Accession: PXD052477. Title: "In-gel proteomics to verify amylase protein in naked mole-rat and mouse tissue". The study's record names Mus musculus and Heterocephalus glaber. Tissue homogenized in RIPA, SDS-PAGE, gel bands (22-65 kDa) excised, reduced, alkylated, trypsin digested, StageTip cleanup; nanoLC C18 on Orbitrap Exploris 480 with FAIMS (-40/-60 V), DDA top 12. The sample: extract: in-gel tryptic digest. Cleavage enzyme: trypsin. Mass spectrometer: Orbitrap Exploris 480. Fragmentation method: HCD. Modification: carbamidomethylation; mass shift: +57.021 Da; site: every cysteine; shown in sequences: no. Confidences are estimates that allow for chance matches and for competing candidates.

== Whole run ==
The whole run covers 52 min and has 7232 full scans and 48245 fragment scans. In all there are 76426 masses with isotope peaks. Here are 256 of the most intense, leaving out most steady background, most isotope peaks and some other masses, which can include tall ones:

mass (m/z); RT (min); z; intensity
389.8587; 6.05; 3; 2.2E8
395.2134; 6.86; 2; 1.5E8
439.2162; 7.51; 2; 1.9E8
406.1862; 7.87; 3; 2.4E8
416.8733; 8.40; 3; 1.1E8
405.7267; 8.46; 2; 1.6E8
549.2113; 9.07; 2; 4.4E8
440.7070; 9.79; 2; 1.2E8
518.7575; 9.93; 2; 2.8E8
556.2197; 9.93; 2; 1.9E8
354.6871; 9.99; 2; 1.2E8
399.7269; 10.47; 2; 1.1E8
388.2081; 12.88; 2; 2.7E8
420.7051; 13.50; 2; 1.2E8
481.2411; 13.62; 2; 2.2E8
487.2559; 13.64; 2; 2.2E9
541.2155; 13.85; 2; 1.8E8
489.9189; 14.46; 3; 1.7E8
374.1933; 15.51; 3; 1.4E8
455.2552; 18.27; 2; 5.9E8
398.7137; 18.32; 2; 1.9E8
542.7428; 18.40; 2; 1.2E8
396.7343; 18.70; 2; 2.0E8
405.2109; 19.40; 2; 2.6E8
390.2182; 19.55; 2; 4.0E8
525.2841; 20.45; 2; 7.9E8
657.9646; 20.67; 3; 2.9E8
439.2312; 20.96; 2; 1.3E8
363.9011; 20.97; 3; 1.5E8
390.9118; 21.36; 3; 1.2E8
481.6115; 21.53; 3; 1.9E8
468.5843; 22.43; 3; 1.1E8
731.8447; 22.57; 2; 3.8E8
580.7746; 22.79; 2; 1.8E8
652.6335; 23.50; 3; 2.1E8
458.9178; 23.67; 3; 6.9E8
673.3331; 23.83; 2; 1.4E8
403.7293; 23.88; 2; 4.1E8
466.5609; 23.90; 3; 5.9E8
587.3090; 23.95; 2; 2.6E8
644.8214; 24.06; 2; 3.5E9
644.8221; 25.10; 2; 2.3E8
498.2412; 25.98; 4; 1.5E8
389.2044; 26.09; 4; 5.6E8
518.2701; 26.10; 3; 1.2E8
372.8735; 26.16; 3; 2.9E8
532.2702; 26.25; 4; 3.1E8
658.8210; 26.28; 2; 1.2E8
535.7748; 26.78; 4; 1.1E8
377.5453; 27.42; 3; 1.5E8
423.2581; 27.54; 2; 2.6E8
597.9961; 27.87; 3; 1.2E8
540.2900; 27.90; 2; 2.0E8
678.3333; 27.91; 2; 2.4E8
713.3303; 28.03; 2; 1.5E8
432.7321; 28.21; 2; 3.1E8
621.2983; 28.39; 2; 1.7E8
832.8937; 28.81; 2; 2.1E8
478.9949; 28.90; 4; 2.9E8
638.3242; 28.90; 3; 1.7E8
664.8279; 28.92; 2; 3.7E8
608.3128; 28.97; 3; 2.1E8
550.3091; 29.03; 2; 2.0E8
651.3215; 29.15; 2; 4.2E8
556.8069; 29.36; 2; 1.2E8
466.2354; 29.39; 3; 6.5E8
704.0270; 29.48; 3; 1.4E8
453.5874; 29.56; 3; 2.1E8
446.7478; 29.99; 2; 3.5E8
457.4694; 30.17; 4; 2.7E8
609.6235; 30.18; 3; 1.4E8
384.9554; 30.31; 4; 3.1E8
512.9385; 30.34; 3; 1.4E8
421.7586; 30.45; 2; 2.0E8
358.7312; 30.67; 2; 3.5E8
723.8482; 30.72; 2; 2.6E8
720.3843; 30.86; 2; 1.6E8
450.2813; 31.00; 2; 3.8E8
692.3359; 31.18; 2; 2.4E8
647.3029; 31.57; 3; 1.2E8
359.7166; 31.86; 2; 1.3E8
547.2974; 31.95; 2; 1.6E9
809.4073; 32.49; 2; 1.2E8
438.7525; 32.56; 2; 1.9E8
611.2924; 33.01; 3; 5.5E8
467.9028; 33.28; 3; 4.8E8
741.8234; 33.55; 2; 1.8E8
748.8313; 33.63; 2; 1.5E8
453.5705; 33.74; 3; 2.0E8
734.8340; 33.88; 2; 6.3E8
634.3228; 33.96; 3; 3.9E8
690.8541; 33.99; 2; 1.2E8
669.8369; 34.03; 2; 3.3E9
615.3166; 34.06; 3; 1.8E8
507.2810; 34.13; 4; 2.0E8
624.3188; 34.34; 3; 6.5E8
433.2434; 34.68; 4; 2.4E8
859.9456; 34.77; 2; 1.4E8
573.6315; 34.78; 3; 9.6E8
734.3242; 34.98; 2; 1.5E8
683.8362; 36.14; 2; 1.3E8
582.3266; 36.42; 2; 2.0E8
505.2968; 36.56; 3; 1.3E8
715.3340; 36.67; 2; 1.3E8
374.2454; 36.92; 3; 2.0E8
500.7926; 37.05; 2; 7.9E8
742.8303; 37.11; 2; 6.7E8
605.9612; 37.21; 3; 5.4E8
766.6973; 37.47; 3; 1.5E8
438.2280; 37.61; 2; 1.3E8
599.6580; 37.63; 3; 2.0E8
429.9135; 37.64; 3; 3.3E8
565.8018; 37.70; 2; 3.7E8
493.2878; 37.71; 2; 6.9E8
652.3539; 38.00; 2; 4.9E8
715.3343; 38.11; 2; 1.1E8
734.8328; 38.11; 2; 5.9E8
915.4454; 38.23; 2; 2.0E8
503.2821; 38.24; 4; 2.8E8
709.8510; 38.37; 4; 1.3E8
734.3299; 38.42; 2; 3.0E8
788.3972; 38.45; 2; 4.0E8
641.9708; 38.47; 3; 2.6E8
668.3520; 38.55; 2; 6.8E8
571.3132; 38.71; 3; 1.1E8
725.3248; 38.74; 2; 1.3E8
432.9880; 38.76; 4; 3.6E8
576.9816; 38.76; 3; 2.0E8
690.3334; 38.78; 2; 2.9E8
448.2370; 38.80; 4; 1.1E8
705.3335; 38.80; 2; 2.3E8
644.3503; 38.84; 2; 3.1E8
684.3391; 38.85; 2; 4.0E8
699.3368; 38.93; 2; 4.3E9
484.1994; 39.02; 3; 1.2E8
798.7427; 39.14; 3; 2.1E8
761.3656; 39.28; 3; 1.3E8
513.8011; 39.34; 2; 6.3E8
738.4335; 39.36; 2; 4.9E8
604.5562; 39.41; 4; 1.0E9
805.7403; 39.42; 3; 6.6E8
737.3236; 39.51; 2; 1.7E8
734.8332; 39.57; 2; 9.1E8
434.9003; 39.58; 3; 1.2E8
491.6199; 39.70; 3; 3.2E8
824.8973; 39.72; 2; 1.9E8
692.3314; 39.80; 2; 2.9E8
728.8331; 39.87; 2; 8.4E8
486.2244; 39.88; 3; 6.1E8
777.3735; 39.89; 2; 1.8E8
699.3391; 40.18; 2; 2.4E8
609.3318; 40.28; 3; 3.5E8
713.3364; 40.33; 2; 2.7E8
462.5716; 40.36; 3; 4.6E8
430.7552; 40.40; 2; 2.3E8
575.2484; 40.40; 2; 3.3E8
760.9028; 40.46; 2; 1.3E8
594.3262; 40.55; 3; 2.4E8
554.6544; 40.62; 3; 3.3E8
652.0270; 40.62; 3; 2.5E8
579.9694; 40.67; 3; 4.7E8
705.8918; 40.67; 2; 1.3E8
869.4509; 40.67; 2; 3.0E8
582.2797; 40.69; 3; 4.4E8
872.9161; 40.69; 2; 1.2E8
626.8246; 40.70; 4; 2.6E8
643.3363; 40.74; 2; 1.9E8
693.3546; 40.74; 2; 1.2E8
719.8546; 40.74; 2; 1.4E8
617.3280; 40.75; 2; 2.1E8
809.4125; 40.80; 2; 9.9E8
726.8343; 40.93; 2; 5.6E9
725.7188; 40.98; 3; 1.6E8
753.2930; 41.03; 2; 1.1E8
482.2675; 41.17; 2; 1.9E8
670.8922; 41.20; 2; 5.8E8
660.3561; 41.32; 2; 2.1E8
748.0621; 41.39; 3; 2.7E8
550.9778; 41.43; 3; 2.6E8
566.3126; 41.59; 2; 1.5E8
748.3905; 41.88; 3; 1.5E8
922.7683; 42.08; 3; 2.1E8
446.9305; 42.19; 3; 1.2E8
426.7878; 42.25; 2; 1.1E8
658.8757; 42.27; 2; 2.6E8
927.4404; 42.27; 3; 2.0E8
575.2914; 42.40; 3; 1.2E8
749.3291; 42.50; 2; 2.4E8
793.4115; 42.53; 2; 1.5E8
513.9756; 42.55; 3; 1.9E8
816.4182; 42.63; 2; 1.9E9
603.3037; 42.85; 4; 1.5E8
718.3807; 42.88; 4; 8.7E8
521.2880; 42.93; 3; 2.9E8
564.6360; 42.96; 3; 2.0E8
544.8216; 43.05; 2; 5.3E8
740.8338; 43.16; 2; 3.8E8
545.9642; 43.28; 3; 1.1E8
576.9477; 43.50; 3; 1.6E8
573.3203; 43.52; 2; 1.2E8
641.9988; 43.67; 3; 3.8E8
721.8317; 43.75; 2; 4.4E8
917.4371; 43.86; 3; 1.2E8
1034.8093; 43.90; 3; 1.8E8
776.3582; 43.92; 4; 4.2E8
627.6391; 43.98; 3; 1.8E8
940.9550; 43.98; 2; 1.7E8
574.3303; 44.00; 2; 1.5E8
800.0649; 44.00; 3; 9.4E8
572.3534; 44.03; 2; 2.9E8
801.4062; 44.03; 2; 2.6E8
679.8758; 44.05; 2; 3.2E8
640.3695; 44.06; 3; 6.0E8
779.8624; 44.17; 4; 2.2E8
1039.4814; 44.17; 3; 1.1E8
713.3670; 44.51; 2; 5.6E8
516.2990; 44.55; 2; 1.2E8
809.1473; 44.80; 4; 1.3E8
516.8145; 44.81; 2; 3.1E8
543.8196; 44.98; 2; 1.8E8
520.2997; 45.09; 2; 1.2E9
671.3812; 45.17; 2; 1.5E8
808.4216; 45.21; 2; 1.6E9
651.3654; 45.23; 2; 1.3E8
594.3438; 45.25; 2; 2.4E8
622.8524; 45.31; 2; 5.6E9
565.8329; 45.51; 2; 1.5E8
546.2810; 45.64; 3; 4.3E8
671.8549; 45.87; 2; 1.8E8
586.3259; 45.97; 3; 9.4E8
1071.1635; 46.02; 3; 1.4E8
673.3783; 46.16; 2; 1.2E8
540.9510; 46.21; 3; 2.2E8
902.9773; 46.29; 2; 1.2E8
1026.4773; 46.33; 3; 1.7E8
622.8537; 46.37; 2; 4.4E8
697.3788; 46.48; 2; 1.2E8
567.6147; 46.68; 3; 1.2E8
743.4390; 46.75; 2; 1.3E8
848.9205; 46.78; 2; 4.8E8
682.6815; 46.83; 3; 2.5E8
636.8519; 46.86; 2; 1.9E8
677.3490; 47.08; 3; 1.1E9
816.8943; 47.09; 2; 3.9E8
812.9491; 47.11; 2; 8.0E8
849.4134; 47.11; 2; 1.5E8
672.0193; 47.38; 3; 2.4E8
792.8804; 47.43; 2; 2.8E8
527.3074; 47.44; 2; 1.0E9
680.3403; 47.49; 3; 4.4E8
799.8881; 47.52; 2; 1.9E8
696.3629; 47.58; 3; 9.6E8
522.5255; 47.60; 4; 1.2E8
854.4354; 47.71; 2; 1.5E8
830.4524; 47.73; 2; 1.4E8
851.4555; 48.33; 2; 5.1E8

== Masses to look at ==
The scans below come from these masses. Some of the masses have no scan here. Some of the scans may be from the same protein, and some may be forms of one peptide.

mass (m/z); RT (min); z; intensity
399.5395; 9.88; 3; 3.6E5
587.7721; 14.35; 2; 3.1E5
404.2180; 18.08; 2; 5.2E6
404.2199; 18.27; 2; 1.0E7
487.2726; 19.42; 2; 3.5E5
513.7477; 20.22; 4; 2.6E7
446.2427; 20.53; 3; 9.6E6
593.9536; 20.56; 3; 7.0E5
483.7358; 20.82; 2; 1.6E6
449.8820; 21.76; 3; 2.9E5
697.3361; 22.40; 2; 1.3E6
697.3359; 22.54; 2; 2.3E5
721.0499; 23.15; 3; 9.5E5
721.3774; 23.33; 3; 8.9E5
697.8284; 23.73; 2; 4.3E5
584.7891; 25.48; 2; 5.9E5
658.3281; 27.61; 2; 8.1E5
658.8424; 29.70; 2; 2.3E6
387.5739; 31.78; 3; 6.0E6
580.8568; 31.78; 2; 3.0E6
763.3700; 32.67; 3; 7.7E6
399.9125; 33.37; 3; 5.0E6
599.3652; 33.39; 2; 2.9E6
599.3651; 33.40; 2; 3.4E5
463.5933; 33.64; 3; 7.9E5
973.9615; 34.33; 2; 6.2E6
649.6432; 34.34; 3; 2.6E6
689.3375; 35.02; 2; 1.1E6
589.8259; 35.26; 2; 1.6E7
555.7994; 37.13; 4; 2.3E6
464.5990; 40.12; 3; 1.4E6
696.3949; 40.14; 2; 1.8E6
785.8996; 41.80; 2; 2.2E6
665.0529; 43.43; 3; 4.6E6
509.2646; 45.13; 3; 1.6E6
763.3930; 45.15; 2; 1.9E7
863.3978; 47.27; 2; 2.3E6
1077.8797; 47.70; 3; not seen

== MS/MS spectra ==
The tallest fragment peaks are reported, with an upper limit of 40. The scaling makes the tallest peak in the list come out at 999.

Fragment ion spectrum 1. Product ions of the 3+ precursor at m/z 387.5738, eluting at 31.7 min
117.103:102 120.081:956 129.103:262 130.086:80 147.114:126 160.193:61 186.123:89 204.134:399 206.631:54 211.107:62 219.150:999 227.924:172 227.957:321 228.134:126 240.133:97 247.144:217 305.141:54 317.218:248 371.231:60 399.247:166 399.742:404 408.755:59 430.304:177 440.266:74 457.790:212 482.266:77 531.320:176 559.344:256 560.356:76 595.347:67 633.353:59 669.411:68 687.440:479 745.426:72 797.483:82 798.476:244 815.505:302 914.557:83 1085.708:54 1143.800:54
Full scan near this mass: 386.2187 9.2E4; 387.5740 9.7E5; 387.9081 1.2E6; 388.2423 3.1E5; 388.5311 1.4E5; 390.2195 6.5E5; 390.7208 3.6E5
Ion assignments:
y1	147.114
y2	204.134
y3	317.218
y4	430.304
y5	559.344
y6	687.440
y7	815.505
y8	914.557
y8++	457.790
y9++	531.320
b2	247.144
y1-H2O	129.103
y1-NH3	130.086
y2-H2O	186.123
y7-H2O	797.483
y7-NH3	798.476
y7-H2O++	399.247
y7-NH3++	399.742
a2	219.150
int VQ	228.134
int KEI	371.231
immonium F	120.081
Possible sequences:
1. VFVQKEILGK: very strong, 99%
Source protein: 4-trimethylaminobutyraldehyde dehydrogenase (ALDH9A1, G5AQ32, Heterocephalus glaber)

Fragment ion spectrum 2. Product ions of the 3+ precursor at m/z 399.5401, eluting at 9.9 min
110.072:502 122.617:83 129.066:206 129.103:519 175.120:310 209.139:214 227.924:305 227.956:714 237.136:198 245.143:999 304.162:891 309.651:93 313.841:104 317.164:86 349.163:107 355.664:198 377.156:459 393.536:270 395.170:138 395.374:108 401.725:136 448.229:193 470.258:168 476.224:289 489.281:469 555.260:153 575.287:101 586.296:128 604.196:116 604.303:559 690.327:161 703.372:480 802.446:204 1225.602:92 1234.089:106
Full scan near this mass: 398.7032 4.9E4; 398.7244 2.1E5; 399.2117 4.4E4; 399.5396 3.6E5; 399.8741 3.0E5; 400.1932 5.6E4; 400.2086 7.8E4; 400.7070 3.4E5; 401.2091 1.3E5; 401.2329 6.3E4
Ion assignments:
y1	175.120
y2	304.162
y4	489.281
y4++	245.143
y5	604.303
y6	703.372
y7	802.446
y7++	401.725
y8++	470.258
y8+++	313.841
b3	395.170
y5-H2O	586.296
b3-H2O	377.156
b4-H2O	476.224
b5-H2O	575.287
b6-H2O	690.327
p-H2O+++	393.536
int HV-CO	209.139
int HV	237.136
immonium H	110.072
Possible sequences:
1. EQHVVDGKER: very strong, 99%
Source protein: RNA-splicing ligase RtcB homolog (Rtcb, Q99LF4, Mus musculus)

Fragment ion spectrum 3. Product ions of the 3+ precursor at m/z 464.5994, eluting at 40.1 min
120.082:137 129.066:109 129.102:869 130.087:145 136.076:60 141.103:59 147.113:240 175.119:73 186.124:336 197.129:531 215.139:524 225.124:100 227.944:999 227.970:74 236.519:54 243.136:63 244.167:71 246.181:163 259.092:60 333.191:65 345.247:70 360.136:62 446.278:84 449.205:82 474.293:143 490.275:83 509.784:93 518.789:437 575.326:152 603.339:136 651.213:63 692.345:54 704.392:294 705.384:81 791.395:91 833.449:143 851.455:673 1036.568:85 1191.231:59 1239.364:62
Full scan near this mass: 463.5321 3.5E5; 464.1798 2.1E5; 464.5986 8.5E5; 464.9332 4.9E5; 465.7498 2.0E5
Ion assignments:
y1	147.113
y2	246.181
y3	345.247
y4	474.293
y5	603.339
y6	704.392
y7	851.455
y8++	490.275
y9	1036.568
y9++	518.789
y10++	575.326
b2	243.136
y1-H2O	129.102
y1-NH3	130.087
y7-H2O	833.449
y9-H2O++	509.784
b2-H2O	225.124
a2	215.139
int GK	186.124
int EE	259.092
int GKF	333.191
int LGKF	446.278
immonium F	120.082
Possible sequences:
1. EILGKFTEEVVK: very strong, 99%
Source protein: 4-trimethylaminobutyraldehyde dehydrogenase (ALDH9A1, G5AQ32, Heterocephalus glaber)

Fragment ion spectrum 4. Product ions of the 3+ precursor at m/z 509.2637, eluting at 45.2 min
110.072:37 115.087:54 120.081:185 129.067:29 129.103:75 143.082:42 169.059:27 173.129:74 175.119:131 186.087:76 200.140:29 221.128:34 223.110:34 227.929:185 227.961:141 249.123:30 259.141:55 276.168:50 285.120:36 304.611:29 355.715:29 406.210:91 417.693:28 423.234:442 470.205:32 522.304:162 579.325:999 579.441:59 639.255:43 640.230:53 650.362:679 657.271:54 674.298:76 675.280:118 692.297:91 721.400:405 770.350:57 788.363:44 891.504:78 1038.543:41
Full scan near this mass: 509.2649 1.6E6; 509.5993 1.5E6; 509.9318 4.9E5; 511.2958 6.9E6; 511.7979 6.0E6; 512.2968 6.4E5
Ion assignments:
y1	175.119
y2	276.168
y3	423.234
y4	522.304
y5	579.325
y6	650.362
y7	721.400
y9	891.504
b2	186.087
b7	692.297
y2-NH3	259.141
y3-NH3	406.210
b2-NH3	169.059
b7-NH3	675.280
b8-NH3	788.363
int AA-CO	115.087
int AG	129.067
int AA	143.082
int TF-CO	221.128
int TF	249.123
immonium F	120.081
Possible sequences:
1. ANNSTFGLAAGVFTR: very strong, 99%
Source protein: 4-trimethylaminobutyraldehyde dehydrogenase (ALDH9A1, G5AQ32, Heterocephalus glaber)

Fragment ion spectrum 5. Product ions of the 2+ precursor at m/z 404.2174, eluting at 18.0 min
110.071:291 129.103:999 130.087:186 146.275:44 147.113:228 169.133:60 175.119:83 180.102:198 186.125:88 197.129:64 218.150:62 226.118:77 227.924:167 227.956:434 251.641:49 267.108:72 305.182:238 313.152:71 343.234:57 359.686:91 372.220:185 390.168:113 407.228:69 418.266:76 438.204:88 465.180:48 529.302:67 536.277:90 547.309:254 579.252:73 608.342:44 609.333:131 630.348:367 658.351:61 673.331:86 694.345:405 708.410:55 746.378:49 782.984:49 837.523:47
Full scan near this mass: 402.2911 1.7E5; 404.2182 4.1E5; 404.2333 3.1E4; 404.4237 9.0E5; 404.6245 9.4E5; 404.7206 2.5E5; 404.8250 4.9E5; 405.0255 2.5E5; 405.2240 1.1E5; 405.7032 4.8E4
Ion assignments:
y1	147.113
y2	218.150
y3	305.182
y4	418.266
y5	547.309
y6	694.345
b3	390.168
y1-H2O	129.103
y1-NH3	130.087
y5-H2O	529.302
y6-CH4SO	630.348
b2-CH4SO	197.129
p-CH4SO++	372.220
Possible sequences:
1. IM(ox)ELSAK: very strong, 99%
Source protein: 4-trimethylaminobutyraldehyde dehydrogenase (ALDH9A1, G5AQ32, Heterocephalus glaber)

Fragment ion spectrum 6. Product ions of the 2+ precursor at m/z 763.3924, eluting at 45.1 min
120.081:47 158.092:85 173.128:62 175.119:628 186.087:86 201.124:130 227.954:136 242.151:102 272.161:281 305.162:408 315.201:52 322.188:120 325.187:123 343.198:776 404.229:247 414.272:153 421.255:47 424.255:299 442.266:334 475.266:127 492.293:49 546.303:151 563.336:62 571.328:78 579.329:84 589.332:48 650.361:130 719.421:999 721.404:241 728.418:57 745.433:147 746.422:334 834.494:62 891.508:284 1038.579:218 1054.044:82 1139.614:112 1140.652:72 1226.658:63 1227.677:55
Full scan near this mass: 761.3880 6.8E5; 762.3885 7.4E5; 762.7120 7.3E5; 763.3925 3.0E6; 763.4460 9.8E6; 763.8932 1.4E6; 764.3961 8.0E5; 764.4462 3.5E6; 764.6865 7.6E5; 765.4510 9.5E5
Same neutral mass as scan 4, at another charge and at about the same time. The peaks in common include that scan's b2, y1, y5, y6, y7 and y9.
Ion assignments:
y1	175.119
y5	579.329
y6	650.361
y7	721.404
y8	834.494
y9	891.508
y10	1038.579
y11	1139.614
y12	1226.658
b2	186.087
a2	158.092
int GLA	242.151
immonium F	120.081
Possible sequences:
1. ANNSTFGLAAGVFTR: very strong, 99%
Source protein: 4-trimethylaminobutyraldehyde dehydrogenase (ALDH9A1, G5AQ32, Heterocephalus glaber)

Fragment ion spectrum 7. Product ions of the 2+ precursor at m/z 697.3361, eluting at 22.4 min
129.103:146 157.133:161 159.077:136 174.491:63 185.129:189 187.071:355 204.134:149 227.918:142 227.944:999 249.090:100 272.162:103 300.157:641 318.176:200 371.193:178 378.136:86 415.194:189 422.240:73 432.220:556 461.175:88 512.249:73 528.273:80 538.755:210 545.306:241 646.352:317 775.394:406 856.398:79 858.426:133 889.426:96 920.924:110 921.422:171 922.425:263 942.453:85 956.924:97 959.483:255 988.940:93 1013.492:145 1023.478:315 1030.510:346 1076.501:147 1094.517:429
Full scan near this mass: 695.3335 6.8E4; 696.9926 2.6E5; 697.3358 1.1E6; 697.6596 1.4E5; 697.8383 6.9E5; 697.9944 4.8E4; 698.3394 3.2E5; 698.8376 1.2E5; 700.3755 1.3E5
Ion assignments:
y2	204.134
y3	318.176
y4	432.220
y5	545.306
y6	646.352
y7	775.394
y8	922.425
y9	1023.478
y9++	512.249
y10	1094.517
b2	187.071
b3	300.157
b4	371.193
b10	1076.501
y1-H2O	129.103
y4-NH3	415.194
y5-NH3	528.273
y8-CH4SO	858.426
y9-CH4SO	959.483
y10-H2O++	538.755
a2	159.077
a3	272.162
int AI-CO	157.133
int AI	185.129
int TM(ox)	249.090
int TM(ox)E	378.136
Possible sequences:
1. DAIATM(ox)ETINNGK: very strong, 99%
Source protein: 4-trimethylaminobutyraldehyde dehydrogenase (ALDH9A1, G5AQ32, Heterocephalus glaber)

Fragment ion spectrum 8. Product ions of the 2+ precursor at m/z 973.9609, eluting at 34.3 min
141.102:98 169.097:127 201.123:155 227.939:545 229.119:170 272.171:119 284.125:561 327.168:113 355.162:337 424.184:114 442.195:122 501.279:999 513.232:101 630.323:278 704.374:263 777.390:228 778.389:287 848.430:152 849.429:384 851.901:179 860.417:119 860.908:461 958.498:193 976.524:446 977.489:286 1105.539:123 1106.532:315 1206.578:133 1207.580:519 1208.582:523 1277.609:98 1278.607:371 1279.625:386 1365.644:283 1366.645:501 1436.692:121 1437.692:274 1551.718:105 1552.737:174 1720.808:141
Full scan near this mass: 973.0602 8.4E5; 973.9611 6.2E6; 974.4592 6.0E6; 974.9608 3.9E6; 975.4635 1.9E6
Ion assignments:
y5	501.279
y6	630.323
y7	777.390
y8	848.430
y10	1105.539
y11	1206.578
y12	1277.609
b2	229.119
a2	201.123
int PAD	284.125
int PATG	327.168
int PADA	355.162
int PADAS	442.195
int PADASA	513.232
Possible sequences:
1. VEPADASATEQAFEPATGR: strong, 90%
Source protein: 4-trimethylaminobutyraldehyde dehydrogenase (ALDH9A1, G5AQ32, Heterocephalus glaber)

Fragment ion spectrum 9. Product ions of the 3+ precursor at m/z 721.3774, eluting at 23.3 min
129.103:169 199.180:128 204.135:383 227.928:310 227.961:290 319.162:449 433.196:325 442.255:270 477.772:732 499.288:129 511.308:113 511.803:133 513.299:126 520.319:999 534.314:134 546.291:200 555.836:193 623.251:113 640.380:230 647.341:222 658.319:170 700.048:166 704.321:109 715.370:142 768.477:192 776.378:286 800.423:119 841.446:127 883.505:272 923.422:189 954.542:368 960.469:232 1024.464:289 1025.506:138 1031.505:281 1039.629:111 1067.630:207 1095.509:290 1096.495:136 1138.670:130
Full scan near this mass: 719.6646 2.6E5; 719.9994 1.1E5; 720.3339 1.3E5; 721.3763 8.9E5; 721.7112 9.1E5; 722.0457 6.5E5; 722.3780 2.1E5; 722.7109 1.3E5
Ion assignments:
y2	204.135
y3	319.162
y5	546.291
y6	647.341
y7	776.378
y8	923.422
y9	1024.464
y10	1095.509
b5	640.380
b6	768.477
b7	883.505
b7++	442.255
b8	954.542
b8++	477.772
b9	1067.630
b9++	534.314
b10	1138.670
y1-H2O	129.103
y9-CH4SO	960.469
y10-CH4SO	1031.505
a2	199.180
a9	1039.629
p-CH4SO+++	700.048
p-H2O+++	715.370
Possible sequences:
1. IIREQKDAIATM(ox)ETINN(deam)GK: very strong, 98%
Source protein: 4-trimethylaminobutyraldehyde dehydrogenase (ALDH9A1, G5AQ32, Heterocephalus glaber)

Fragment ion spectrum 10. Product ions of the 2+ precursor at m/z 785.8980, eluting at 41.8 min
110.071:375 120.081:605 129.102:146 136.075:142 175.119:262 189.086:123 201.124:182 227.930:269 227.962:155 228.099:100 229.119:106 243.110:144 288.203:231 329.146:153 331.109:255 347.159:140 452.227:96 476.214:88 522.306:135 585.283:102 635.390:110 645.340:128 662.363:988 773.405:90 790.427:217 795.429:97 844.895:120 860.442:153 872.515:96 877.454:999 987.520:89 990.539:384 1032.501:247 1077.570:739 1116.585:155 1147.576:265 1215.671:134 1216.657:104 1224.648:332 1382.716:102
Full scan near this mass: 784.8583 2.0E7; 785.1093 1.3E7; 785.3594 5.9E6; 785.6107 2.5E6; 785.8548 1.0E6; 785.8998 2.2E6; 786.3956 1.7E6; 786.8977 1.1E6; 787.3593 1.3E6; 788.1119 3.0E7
Ion assignments:
y1	175.119
y3	452.227
y5	662.363
y6	790.427
y7	877.454
y8	990.539
y9	1077.570
y10	1224.648
y12	1382.716
b2	189.086
b4	347.159
y5-NH3	645.340
y6-NH3	773.405
b3-H2O	228.099
b4-H2O	329.146
b5-H2O	476.214
int SL	201.124
immonium F	120.081
immonium Y	136.075
Possible sequences:
1. STGTFSLSQPLNYR: very strong, 99%
Source protein: 4-trimethylaminobutyraldehyde dehydrogenase (ALDH9A1, G5AQ32, Heterocephalus glaber)

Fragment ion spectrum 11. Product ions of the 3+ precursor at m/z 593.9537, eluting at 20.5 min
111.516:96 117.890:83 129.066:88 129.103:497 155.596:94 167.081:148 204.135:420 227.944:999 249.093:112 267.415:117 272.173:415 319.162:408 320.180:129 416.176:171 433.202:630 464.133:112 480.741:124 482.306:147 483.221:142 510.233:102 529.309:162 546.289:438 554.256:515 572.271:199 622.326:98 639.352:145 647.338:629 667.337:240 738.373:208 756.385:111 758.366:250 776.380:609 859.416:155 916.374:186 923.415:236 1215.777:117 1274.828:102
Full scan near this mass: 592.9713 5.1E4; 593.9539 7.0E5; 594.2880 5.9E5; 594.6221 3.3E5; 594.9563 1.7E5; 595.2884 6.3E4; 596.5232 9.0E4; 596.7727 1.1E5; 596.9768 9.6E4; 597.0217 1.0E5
Compared with scan 9, this peptide measures about 382.27 Da lighter. Recurring here: scan 9's y2, y3, y5, y6, y7 and y8. Shifted by that mass: that scan's b8 to 572.271 (b5 here), b10 to 756.385 (b7 here).
Ion assignments:
y2	204.135
y3	319.162
y4	433.202
y5	546.289
y6	647.338
y7	776.380
y8	923.415
b5	572.271
b7	756.385
y1-H2O	129.103
y4-NH3	416.176
y7-H2O	758.366
y8-CH4SO	859.416
b4-H2O	483.221
b5-H2O	554.256
b6-H2O	667.337
b7-H2O	738.373
int TM(ox)	249.093
Possible sequences:
1. EQKDAIATM(ox)ETINN(deam)GK: very strong, 99%
Source protein: 4-trimethylaminobutyraldehyde dehydrogenase (ALDH9A1, G5AQ32, Heterocephalus glaber)

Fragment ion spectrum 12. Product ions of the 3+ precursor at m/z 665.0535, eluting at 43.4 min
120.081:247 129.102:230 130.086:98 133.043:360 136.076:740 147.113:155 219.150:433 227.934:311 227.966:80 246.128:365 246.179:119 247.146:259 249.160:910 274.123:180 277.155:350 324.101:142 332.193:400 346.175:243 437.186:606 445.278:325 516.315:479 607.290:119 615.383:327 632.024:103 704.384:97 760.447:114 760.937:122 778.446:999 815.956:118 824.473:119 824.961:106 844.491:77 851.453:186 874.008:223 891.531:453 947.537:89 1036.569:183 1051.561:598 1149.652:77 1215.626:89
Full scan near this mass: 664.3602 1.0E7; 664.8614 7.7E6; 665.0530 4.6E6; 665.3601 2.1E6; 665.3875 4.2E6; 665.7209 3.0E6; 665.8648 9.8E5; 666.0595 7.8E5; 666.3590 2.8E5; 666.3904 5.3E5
Against scan 3, this peptide measures about 601.36 Da heavier. Shared peaks include scan 3's y1, y2, y6, y7 and y9. Shifted by that mass: scan 3's b2 to 844.491 (b7 here).
Ion assignments:
y1	147.113
y2	246.179
y6	704.384
y7	851.453
y9	1036.569
y10	1149.652
y13++	760.447
y14++	824.473
y15++	874.008
y16++	947.537
b2	247.146
b7	844.491
b14++	824.961
y1-H2O	129.102
y1-NH3	130.086
b14-H2O++	815.956
a2	219.150
immonium F	120.081
Possible sequences:
1. VFVQKEILGKFTEEVVK: very strong, 99%
Source protein: 4-trimethylaminobutyraldehyde dehydrogenase (ALDH9A1, G5AQ32, Heterocephalus glaber)
Likely also present: LYCIYVAIGQK, 2+, precursor 664.36. Ions: b2 277.155, y3 332.193, b3 437.186, y4 445.278, y5 516.315, y6 615.383, y7 778.446, y8 891.531, y9 1051.561

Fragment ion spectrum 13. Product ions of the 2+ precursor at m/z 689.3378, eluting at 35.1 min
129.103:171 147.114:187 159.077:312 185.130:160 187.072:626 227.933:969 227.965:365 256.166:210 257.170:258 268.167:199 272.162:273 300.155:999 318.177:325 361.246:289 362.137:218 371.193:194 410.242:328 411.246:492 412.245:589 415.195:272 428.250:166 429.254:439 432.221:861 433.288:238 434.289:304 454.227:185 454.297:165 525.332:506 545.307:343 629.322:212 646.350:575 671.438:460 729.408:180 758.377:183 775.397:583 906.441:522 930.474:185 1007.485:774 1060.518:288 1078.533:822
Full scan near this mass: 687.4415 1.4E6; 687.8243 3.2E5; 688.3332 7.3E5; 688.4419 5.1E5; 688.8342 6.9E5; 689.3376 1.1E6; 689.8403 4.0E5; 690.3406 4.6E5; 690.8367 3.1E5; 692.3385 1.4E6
Relative to scan 7, the neutral mass is about 16.00 Da lighter. Shared peaks include that scan's b2, b3, b4, y3, y4, y5, y6 and y7. Moved by the same mass: scan 7's b10 to 1060.518, y8 to 906.441, y9 to 1007.485, y10 to 1078.533.
Ion assignments:
y1	147.114
y3	318.177
y4	432.221
y5	545.307
y6	646.350
y7	775.397
y8	906.441
y9	1007.485
y10	1078.533
b2	187.072
b3	300.155
b4	371.193
b10	1060.518
y1-H2O	129.103
y4-NH3	415.195
y6-NH3	629.322
y7-NH3	758.377
b5-H2O	454.227
a2	159.077
a3	272.162
int AI	185.130
int AIA	256.166
int TME	362.137
Possible sequences:
1. DAIATMETINNGK: very strong, 99%
Source protein: 4-trimethylaminobutyraldehyde dehydrogenase (ALDH9A1, G5AQ32, Heterocephalus glaber)

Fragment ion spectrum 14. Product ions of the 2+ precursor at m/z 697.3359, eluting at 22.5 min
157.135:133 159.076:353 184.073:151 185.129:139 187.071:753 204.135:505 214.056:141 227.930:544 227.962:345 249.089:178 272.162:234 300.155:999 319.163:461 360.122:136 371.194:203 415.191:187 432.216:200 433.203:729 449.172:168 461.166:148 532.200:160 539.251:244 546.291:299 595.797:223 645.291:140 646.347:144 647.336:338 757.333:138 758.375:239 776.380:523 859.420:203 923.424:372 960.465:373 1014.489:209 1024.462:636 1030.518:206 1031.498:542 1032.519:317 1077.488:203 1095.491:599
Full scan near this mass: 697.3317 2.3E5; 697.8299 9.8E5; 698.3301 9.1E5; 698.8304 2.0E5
The same precursor as scan 7 and at about the same time. Recurring here: scan 7's b2, b3, b4, y2, y4 and y6.
Ion assignments:
y2	204.135
y4	432.216
y6	646.347
b2	187.071
b3	300.155
b4	371.194
y4-NH3	415.191
y7-NH3	758.375
y10-CH4SO	1030.518
y10-NH3	1077.488
y10-NH3++	539.251
y11-NH3++	595.797
a2	159.076
a3	272.162
int ATM(ox)E	449.172
Possible sequences:
1. DAIATM(ox)ETINNGK: very strong, 99%
Source protein: 4-trimethylaminobutyraldehyde dehydrogenase (ALDH9A1, G5AQ32, Heterocephalus glaber)

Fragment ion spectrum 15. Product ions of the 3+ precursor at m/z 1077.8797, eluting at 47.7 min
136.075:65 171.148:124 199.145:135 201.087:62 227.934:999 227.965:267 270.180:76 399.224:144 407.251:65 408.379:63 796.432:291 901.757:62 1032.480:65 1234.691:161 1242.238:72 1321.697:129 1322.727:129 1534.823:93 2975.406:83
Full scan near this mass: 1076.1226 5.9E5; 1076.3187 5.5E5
Ion assignments:
y7	796.432
y11	1234.691
y12	1321.697
y14	1534.823
b2	199.145
b3	270.180
b4	399.224
a2	171.148
immonium Y	136.075
Possible sequences:
1. VVAELQAGTCYINNYNVSPVELPFGGYKK as its M+1 isotope: moderate, 80%
Source protein: 4-trimethylaminobutyraldehyde dehydrogenase (ALDH9A1, G5AQ32, Heterocephalus glaber), if the peptide is right

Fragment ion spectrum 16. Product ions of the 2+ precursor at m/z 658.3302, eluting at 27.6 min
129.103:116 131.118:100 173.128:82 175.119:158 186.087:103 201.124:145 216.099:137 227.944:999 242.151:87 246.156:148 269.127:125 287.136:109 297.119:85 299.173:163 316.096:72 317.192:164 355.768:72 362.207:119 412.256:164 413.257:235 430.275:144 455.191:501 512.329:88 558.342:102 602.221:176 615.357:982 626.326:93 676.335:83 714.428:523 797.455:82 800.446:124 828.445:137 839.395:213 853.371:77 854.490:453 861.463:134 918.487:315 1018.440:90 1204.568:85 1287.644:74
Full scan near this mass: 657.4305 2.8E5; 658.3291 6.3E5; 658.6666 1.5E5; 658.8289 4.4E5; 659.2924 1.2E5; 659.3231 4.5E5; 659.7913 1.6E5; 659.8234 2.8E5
Ion assignments:
y1	175.119
y2	246.156
y3	317.192
y4	430.275
y5	558.342
y6	615.357
y7	714.428
y8	861.463
y9	918.487
b5	455.191
b6	602.221
y4-NH3	413.257
y9-CH4SO	854.490
p-CH4SO++	626.326
int QG	186.087
int SQ	216.099
int QL	242.151
int ASQ-H2O	269.127
int ASQ	287.136
int GQL	299.173
Possible sequences:
1. (pyro)-QASQGM(ox)VGQLAAR: strong, 90%
Source protein: RuvB-like 2 (Ruvbl2, Q9WTM5, Mus musculus)

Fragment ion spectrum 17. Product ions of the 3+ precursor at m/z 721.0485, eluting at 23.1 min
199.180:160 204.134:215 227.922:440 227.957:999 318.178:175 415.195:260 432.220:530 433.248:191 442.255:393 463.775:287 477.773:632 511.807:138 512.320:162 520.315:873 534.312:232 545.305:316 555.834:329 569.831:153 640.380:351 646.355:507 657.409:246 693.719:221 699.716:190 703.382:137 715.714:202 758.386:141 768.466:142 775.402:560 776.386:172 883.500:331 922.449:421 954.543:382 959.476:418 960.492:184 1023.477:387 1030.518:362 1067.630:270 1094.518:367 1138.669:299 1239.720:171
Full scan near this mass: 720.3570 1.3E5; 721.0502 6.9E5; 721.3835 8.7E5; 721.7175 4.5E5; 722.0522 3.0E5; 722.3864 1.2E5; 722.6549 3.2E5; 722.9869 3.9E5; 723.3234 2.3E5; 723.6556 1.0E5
Against scan 9, the neutral mass is about 0.99 Da lighter. Recurring here: scan 9's b7, b7++, b8, b8++, b9, b9++, b10 and y2. Moved by the same mass: that scan's y3 to 318.178, y5 to 545.305, y6 to 646.355, y7 to 775.402, y9 to 1023.477.
Ion assignments:
y2	204.134
y3	318.178
y4	432.220
y5	545.305
y6	646.355
y7	775.402
y9	1023.477
y10	1094.518
b4	512.320
b5	640.380
b6	768.466
b7	883.500
b7++	442.255
b8	954.543
b8++	477.773
b9	1067.630
b9++	534.312
b10	1138.669
b10++	569.831
b11	1239.720
b13++	758.386
y4-NH3	415.195
y10-CH4SO	1030.518
y17-NH3++	959.476
b7-H2O++	433.248
a2	199.180
p-CH4SO+++	699.716
Possible sequences:
1. IIREQKDAIATM(ox)ETINNGK: very strong, 99%
Source protein: 4-trimethylaminobutyraldehyde dehydrogenase (ALDH9A1, G5AQ32, Heterocephalus glaber)

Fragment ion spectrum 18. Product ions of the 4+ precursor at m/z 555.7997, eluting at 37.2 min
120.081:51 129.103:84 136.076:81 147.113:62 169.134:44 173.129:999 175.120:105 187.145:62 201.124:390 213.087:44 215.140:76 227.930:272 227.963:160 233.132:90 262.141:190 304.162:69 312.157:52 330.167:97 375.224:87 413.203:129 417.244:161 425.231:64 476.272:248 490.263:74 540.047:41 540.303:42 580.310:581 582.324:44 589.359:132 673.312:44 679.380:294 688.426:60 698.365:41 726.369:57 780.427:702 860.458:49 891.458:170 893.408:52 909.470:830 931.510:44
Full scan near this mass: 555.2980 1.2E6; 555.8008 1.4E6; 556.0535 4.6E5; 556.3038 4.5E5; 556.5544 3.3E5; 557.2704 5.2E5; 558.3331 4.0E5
Ion assignments:
y1	147.113
y2	262.141
y3	375.224
y4	476.272
y5	589.359
y6	688.426
y9	931.510
y1-H2O	129.103
b4-CH4SO	413.203
a2	233.132
Possible sequences:
1. M(ox)IESLTKDKVQAGDVITIDK: strong, 90%
Source protein: RuvB-like 2 (Ruvbl2, Q9WTM5, Mus musculus)

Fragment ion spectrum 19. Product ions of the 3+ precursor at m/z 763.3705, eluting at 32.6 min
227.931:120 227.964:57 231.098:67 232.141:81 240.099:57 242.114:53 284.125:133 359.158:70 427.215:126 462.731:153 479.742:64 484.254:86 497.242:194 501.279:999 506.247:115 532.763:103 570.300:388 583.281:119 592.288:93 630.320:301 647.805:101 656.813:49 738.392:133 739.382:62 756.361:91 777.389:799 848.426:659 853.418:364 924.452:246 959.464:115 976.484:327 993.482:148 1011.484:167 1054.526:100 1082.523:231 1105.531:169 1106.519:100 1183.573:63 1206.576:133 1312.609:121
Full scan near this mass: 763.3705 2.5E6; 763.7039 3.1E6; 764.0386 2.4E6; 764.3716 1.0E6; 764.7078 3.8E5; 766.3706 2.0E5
Compared with scan 8, the neutral mass is about 341.18 Da heavier. The peaks in common include that scan's y5, y6, y7, y8, y10 and y11. Moved by the same mass: that scan's b2 to 570.300 (b6 here).
Ion assignments:
y2	232.141
y5	501.279
y6	630.320
y7	777.389
y8	848.426
y9	976.484
y10	1105.531
y11	1206.576
b6	570.300
b8	738.392
b9	853.418
b9++	427.215
b10	924.452
b10++	462.731
b11	1011.484
b11++	506.247
b12	1082.523
b13	1183.573
b13++	592.288
b14	1312.609
b14++	656.813
b16++	756.361
y5-NH3	484.254
y9-NH3	959.464
y9-H2O++	479.742
b11-H2O	993.482
b11-H2O++	497.242
b12-H2O++	532.763
b13-H2O++	583.281
b14-H2O++	647.805
a12	1054.526
int TE	231.098
int PAD	284.125
int TEQ	359.158
Possible sequences:
1. GGARVEPADASATEQAFEPATGR: very strong, 99%
Source protein: 4-trimethylaminobutyraldehyde dehydrogenase (ALDH9A1, G5AQ32, Heterocephalus glaber)

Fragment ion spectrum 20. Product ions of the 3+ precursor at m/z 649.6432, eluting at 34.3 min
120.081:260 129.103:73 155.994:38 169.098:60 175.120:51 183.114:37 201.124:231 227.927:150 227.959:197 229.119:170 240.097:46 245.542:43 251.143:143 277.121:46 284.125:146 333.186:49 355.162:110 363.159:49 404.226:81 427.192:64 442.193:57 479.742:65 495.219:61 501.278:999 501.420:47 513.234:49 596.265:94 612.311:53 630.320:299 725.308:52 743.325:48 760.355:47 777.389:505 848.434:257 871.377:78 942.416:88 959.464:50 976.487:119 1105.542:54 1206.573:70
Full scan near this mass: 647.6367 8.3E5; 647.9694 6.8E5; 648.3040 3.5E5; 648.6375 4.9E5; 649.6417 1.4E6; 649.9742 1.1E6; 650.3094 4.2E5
The same neutral mass as scan 8, in a different charge state and at about the same time. Recurring here: scan 8's b2, y5, y6, y7, y8, y10 and y11.
Ion assignments:
y1	175.120
y3	333.186
y4	404.226
y5	501.278
y5++	251.143
y6	630.320
y7	777.389
y8	848.434
y9	976.487
y10	1105.542
y11	1206.573
b2	229.119
y6-H2O	612.311
y7-NH3	760.355
y9-NH3	959.464
y9-H2O++	479.742
a2	201.124
int PA	169.098
int FE	277.121
int PAD	284.125
int PADA	355.162
int PADAS	442.193
int PADASA	513.234
immonium F	120.081
Possible sequences:
1. VEPADASATEQAFEPATGR: very strong, 99%
Source protein: 4-trimethylaminobutyraldehyde dehydrogenase (ALDH9A1, G5AQ32, Heterocephalus glaber)

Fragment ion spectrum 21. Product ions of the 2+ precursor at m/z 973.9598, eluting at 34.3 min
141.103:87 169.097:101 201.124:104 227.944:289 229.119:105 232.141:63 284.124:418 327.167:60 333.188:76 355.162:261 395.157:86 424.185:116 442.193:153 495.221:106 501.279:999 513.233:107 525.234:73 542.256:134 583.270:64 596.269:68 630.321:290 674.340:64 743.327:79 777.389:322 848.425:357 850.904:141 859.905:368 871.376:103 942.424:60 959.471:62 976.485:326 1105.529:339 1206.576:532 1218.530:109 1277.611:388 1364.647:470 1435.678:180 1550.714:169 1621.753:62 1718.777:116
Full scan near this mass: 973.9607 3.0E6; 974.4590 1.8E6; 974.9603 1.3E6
Same precursor as scan 8 and at about the same time. Shared peaks include scan 8's b2, y5, y6, y7, y8, y10, y11 and y12.
Ion assignments:
y2	232.141
y3	333.188
y5	501.279
y6	630.321
y7	777.389
y8	848.425
y9	976.485
y10	1105.529
y11	1206.576
y12	1277.611
y13	1364.647
y14	1435.678
y15	1550.714
y16	1621.753
y17++	859.905
b2	229.119
b6	583.270
y17-H2O++	850.904
a2	201.124
int PA-CO	141.103
int PA	169.097
int PAD	284.124
int PATG	327.167
int PADA	355.162
int PADAS	442.193
int PADASA	513.233
Possible sequences:
1. VEPADASATEQAFEPATGR: very strong, 99%
Source protein: 4-trimethylaminobutyraldehyde dehydrogenase (ALDH9A1, G5AQ32, Heterocephalus glaber)

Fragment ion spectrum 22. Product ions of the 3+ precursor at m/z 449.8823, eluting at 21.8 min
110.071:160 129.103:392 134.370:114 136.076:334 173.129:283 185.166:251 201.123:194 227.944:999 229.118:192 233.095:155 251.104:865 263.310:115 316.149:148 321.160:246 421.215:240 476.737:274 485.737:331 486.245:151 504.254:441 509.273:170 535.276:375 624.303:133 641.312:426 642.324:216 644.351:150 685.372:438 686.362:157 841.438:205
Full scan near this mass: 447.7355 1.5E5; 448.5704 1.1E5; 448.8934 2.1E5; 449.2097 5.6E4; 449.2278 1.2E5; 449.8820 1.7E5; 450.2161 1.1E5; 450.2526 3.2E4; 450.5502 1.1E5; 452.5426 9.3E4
Ion assignments:
y4	504.254
y5	641.312
y5++	321.160
y7	841.438
y7++	421.215
y8++	485.737
y9++	535.276
y4-H2O	486.245
y8-H2O++	476.737
a2	251.104
int SL-CO	173.129
int SL	201.123
int VE	229.118
int VES	316.149
immonium H	110.071
immonium Y	136.076
Possible sequences:
1. DYVESLHQNSR: very strong, 99%
Source protein: Small G protein signaling modulator 1 isoform X4 (Sgsm1, A0AAX6P3V8, Heterocephalus glaber)

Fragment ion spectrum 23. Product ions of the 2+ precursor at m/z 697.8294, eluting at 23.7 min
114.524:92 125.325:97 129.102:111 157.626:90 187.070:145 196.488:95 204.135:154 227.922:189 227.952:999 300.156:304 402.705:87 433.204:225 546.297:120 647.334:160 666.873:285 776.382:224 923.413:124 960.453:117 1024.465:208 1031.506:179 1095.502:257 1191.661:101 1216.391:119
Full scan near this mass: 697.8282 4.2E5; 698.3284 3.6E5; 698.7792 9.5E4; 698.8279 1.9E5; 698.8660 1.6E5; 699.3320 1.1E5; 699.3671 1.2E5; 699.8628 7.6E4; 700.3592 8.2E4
Compared with scan 7, this peptide measures about 0.99 Da heavier. Recurring here: that scan's b2, b3 and y2. Shifted by that mass: that scan's y4 to 433.204, y5 to 546.297, y6 to 647.334, y7 to 776.382, y8 to 923.413.
Ion assignments:
y2	204.135
y4	433.204
y5	546.297
y6	647.334
y7	776.382
y8	923.413
y9	1024.465
y10	1095.502
b2	187.070
b3	300.156
y1-H2O	129.102
y10-CH4SO	1031.506
Possible sequences:
1. DAIATM(ox)ETINN(deam)GK: strong, 95%
Source protein: 4-trimethylaminobutyraldehyde dehydrogenase (ALDH9A1, G5AQ32, Heterocephalus glaber)

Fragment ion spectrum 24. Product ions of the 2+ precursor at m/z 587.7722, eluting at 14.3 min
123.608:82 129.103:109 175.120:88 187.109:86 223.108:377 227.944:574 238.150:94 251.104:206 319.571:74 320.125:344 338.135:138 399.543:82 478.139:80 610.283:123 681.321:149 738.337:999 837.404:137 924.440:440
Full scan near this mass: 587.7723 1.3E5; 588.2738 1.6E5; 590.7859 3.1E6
Ion assignments:
y1	175.120
y6	610.283
y7	681.321
y8	738.337
y9	837.404
y10	924.440
b2	251.104
b3	338.135
b3-H2O	320.125
a2	223.108
int SV	187.109
Possible sequences:
1. SYSVGASSSSSR: very strong, 99%
Source protein: Cleavage and polyadenylation specificity factor subunit 7 (Cpsf7, A0AAX6QII0, Heterocephalus glaber)

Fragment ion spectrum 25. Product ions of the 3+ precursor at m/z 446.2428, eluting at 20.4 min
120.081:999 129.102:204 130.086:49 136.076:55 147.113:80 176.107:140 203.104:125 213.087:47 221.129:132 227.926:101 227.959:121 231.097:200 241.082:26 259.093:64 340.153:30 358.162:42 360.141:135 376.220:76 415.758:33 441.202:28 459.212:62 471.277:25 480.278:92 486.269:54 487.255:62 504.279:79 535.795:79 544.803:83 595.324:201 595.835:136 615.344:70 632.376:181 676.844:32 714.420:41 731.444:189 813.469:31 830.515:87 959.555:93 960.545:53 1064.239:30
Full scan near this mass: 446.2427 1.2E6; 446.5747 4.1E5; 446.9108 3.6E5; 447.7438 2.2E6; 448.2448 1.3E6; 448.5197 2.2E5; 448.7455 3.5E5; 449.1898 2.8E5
Ion assignments:
y1	147.113
y3	376.220
y4	504.279
y5	632.376
y6	731.444
y7	830.515
y7++	415.758
y8	959.555
y8++	480.278
y9++	544.803
y10++	595.324
y1-H2O	129.102
y1-NH3	130.086
y4-H2O	486.269
y4-NH3	487.255
y5-NH3	615.344
y6-NH3	714.420
y8-H2O++	471.277
y9-H2O++	535.795
a2	221.129
int TE-CO	203.104
int TE-H2O	213.087
int TE	231.097
int EE-H2O	241.082
int EE	259.093
int EEV-H2O	340.153
int EEV	358.162
int TEE	360.141
int TEEV	459.212
immonium F	120.081
Possible sequences:
1. FTEEVVKQTQK: very strong, 99%
Source protein: 4-trimethylaminobutyraldehyde dehydrogenase (ALDH9A1, G5AQ32, Heterocephalus glaber)

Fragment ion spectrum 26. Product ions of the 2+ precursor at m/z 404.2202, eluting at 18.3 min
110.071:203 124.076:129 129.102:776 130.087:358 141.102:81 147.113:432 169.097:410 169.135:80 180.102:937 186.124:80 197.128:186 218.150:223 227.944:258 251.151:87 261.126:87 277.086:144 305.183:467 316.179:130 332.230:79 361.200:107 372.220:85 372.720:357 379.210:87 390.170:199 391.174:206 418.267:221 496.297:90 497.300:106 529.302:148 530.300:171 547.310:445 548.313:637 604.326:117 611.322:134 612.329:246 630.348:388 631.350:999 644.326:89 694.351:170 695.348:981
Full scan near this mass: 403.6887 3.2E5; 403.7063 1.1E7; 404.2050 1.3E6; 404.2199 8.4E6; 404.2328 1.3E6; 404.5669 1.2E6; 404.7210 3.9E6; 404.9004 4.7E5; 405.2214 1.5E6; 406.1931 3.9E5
The same precursor as scan 5 and at about the same time. Recurring here: that scan's b3, y1, y2, y3, y4, y5 and y6.
Ion assignments:
y1	147.113
y2	218.150
y3	305.183
y4	418.267
y5	547.310
y6	694.351
b2	261.126
b3	390.170
y1-H2O	129.102
y1-NH3	130.087
y5-H2O	529.302
y6-CH4SO	630.348
b2-CH4SO	197.128
p-CH4SO++	372.220
Possible sequences:
1. IM(ox)ELSAK: very strong, 99%
Source protein: 4-trimethylaminobutyraldehyde dehydrogenase (ALDH9A1, G5AQ32, Heterocephalus glaber)

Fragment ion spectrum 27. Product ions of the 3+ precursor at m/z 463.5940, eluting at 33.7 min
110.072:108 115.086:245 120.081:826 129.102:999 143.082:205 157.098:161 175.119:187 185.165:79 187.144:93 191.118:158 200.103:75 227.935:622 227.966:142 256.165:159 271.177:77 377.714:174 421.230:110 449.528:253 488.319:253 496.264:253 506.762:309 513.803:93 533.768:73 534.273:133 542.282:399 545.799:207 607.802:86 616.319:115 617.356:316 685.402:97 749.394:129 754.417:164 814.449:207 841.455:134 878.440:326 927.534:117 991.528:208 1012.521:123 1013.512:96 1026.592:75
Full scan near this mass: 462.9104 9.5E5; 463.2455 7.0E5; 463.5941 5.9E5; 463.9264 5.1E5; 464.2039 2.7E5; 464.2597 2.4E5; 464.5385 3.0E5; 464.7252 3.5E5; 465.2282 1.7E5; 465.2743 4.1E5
Ion assignments:
y6	749.394
y7	878.440
y8	991.528
y8++	496.264
y9++	545.799
b2	143.082
b3	200.103
y1-H2O	129.102
y6-CH4SO	685.402
y9-CH4SO	1026.592
y9-CH4SO++	513.803
a2	115.086
Possible sequences:
1. AAGVVLEM(ox)IREGK: strong, 90%
Source protein: RuvB-like 2 (Ruvbl2, Q9WTM5, Mus musculus)
Likely also present: GVFAGNSHELSIR, 3+, precursor 462.91. Ions: b2 157.098, y1 175.119, y4 488.319, y6 754.417, y7 841.455, y9 1012.521

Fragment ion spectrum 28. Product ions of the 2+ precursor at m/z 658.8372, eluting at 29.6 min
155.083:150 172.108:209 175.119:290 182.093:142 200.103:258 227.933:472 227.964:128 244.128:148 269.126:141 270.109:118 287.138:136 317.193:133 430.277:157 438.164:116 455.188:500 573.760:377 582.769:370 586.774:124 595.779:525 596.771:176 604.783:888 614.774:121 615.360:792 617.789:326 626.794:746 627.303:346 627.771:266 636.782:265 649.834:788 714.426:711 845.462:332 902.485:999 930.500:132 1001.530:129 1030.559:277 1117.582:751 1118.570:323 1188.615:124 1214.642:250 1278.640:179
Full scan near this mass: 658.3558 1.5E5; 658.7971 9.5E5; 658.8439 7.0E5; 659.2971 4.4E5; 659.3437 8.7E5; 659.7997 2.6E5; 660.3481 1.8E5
Relative to scan 16, the neutral mass is about 1.01 Da heavier. Shared peaks include scan 16's y1, y3, y4, y6 and y7.
Ion assignments:
y1	175.119
y3	317.193
y4	430.277
y6	615.360
y7	714.426
y8	845.462
y9	902.485
y10	1030.559
y11	1117.582
y12	1188.615
b2	200.103
b3	287.138
b2-H2O	182.093
b3-H2O	269.126
b3-NH3	270.109
b5-NH3	455.188
a2	172.108
p-H2O++	649.834
Possible sequences:
1. QASQGMVGQLAAR: strong, 90%
Source protein: RuvB-like 2 (Ruvbl2, Q9WTM5, Mus musculus)

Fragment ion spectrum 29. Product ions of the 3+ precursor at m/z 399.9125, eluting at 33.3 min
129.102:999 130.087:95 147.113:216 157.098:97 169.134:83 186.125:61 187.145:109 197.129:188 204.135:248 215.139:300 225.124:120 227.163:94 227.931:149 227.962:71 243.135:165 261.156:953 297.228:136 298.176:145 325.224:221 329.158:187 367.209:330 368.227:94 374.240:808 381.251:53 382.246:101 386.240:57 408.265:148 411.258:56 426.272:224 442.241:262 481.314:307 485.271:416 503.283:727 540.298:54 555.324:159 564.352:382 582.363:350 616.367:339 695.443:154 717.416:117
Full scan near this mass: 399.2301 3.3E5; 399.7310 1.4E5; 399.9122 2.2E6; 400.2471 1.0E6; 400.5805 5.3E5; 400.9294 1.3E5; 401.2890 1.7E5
Ion assignments:
y1	147.113
y2	204.135
y3	261.156
y4	374.240
y5	503.283
y6	616.367
y7	717.416
b2	157.098
b4	382.246
b5	481.314
b6	582.363
b7	695.443
y1-NH3	130.087
y2-H2O	186.125
y5-H2O	485.271
b6-H2O	564.352
a2	129.102
int PV-CO	169.134
int TL-CO	187.145
int PV	197.129
int TL	215.139
int LE-H2O	225.124
int LE	243.135
int PVT	298.176
int VKP	325.224
int KPVT	426.272
Possible sequences:
1. GVKPVTLELGGK: very strong, 99%
Source protein: 4-trimethylaminobutyraldehyde dehydrogenase (ALDH9A1, G5AQ32, Heterocephalus glaber)

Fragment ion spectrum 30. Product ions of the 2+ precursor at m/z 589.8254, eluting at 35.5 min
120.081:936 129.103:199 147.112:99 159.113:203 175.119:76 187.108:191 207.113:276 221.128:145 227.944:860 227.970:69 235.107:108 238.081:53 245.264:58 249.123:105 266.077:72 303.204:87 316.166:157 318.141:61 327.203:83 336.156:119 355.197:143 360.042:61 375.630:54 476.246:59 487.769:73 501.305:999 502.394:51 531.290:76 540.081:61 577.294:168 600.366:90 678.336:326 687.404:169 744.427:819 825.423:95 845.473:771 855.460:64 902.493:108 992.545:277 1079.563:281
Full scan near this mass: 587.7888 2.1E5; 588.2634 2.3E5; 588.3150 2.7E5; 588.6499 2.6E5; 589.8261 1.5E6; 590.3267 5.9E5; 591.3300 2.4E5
Ion assignments:
y1	147.112
y3	303.204
y5	501.305
y6	600.366
y7	687.404
y8	744.427
y9	845.473
y10	992.545
y11	1079.563
b2	187.108
b7	678.336
y1-H2O	129.103
y10-H2O++	487.769
y11-H2O++	531.290
b3-H2O	316.166
a2	159.113
int SF-CO	207.113
int FT-CO	221.128
int SF	235.107
int FT	249.123
int SFT	336.156
int VPTG	355.197
immonium F	120.081
Possible sequences:
1. VSFTGSVPTGVK: very strong, 99%
Source protein: 4-trimethylaminobutyraldehyde dehydrogenase (ALDH9A1, G5AQ32, Heterocephalus glaber)

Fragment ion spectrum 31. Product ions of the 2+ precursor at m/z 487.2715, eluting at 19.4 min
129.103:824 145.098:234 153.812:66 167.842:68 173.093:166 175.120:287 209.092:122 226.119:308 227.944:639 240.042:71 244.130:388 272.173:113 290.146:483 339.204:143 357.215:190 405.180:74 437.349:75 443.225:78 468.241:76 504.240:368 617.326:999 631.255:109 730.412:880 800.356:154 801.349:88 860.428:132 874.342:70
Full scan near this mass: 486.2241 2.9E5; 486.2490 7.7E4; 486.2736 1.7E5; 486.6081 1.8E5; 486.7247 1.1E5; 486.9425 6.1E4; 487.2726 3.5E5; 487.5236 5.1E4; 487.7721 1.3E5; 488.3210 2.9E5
Ion assignments:
y1	175.120
y2	290.146
y3	405.180
y4	504.240
y5	617.326
y6	730.412
b2	244.130
b3	357.215
b2-H2O	226.119
b3-H2O	339.204
Possible sequences:
1. DKIIVN(deam)DR: very strong, 99%
Source protein: RNA-splicing ligase RtcB homolog (Rtcb, Q99LF4, Mus musculus)

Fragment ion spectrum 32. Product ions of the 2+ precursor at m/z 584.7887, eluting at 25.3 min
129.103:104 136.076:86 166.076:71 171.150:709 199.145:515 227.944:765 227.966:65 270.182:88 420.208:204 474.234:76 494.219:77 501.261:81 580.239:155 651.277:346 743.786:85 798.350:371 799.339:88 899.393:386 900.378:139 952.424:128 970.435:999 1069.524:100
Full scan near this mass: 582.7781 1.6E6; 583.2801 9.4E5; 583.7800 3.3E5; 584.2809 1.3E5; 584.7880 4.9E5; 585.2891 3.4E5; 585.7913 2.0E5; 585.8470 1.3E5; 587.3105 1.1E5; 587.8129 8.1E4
Ion assignments:
y4	420.208
y5	580.239
y6	651.277
y7	798.350
y8	899.393
y9	970.435
b2	199.145
b3	270.182
y1-H2O	129.103
y9-H2O	952.424
a2	171.150
Possible sequences:
1. VVATFACSGEK: very strong, 99%
Source protein: 4-trimethylaminobutyraldehyde dehydrogenase (ALDH9A1, G5AQ32, Heterocephalus glaber)

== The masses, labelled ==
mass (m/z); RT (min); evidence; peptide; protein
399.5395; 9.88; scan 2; EQHVVDGKER; Rtcb
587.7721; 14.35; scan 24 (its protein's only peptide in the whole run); SYSVGASSSSSR; Cpsf7 (rests on one peptide)
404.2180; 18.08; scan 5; IM(ox)ELSAK; ALDH9A1
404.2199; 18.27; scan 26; IM(ox)ELSAK; ALDH9A1
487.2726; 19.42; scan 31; DKIIVN(deam)DR; Rtcb
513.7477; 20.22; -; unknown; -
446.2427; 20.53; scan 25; FTEEVVKQTQK; ALDH9A1
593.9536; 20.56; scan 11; EQKDAIATM(ox)ETINN(deam)GK; ALDH9A1
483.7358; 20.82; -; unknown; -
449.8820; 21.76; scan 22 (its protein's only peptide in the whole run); DYVESLHQNSR; Sgsm1 (rests on one peptide)
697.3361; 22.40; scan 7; DAIATM(ox)ETINNGK; ALDH9A1
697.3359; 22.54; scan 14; DAIATM(ox)ETINNGK; ALDH9A1
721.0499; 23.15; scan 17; IIREQKDAIATM(ox)ETINNGK; ALDH9A1
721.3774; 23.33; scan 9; IIREQKDAIATM(ox)ETINN(deam)GK; ALDH9A1
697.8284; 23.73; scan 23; DAIATM(ox)ETINN(deam)GK; ALDH9A1
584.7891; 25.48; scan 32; VVATFACSGEK; ALDH9A1
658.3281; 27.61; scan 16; (pyro)-QASQGM(ox)VGQLAAR; Ruvbl2
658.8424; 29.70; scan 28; QASQGMVGQLAAR; Ruvbl2
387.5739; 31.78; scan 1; VFVQKEILGK; ALDH9A1
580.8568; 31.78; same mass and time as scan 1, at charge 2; VFVQKEILGK; ALDH9A1
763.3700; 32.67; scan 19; GGARVEPADASATEQAFEPATGR; ALDH9A1
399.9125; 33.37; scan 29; GVKPVTLELGGK; ALDH9A1
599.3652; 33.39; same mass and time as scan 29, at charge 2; GVKPVTLELGGK; ALDH9A1
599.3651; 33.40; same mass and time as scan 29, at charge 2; GVKPVTLELGGK; ALDH9A1
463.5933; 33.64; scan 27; AAGVVLEM(ox)IREGK; Ruvbl2
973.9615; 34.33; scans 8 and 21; VEPADASATEQAFEPATGR; ALDH9A1
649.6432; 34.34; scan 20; VEPADASATEQAFEPATGR; ALDH9A1
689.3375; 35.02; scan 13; DAIATMETINNGK; ALDH9A1
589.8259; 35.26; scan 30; VSFTGSVPTGVK; ALDH9A1
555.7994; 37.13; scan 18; M(ox)IESLTKDKVQAGDVITIDK; Ruvbl2
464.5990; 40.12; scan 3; EILGKFTEEVVK; ALDH9A1
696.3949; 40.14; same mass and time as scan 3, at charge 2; EILGKFTEEVVK; ALDH9A1
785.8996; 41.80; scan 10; STGTFSLSQPLNYR; ALDH9A1
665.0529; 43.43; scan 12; VFVQKEILGKFTEEVVK; ALDH9A1
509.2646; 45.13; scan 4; ANNSTFGLAAGVFTR; ALDH9A1
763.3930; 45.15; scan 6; ANNSTFGLAAGVFTR; ALDH9A1
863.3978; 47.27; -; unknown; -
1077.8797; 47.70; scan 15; VVAELQAGTCYINNYNVSPVELPFGGYKK as its M+1 isotope (uncertain); ALDH9A1, if the peptide is right

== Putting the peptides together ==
- Scans 1, 3, 4, 5, 6, 7, 8, 9, 10, 11, 12, 13, 14, 17, 19, 20, 21, 23, 25, 26, 29, 30 and 32: 15 peptides of 4-trimethylaminobutyraldehyde dehydrogenase (ALDH9A1, G5AQ32, Heterocephalus glaber). These scans cover residues 26-73, 107-125, 252-282, 318-338 and 436-450 of its 518 residues. Scan 15 may belong here too.
- Scans 2 and 31: 2 peptides of RNA-splicing ligase RtcB homolog (Rtcb, Q99LF4, Mus musculus). These scans cover residues 284-291 and 359-368 of its 505 residues.
- Scans 16, 18, 27 and 28: 3 peptides of RuvB-like 2 (Ruvbl2, Q9WTM5, Mus musculus). These scans cover residues 41-53, 55-67 and 178-197 of its 463 residues.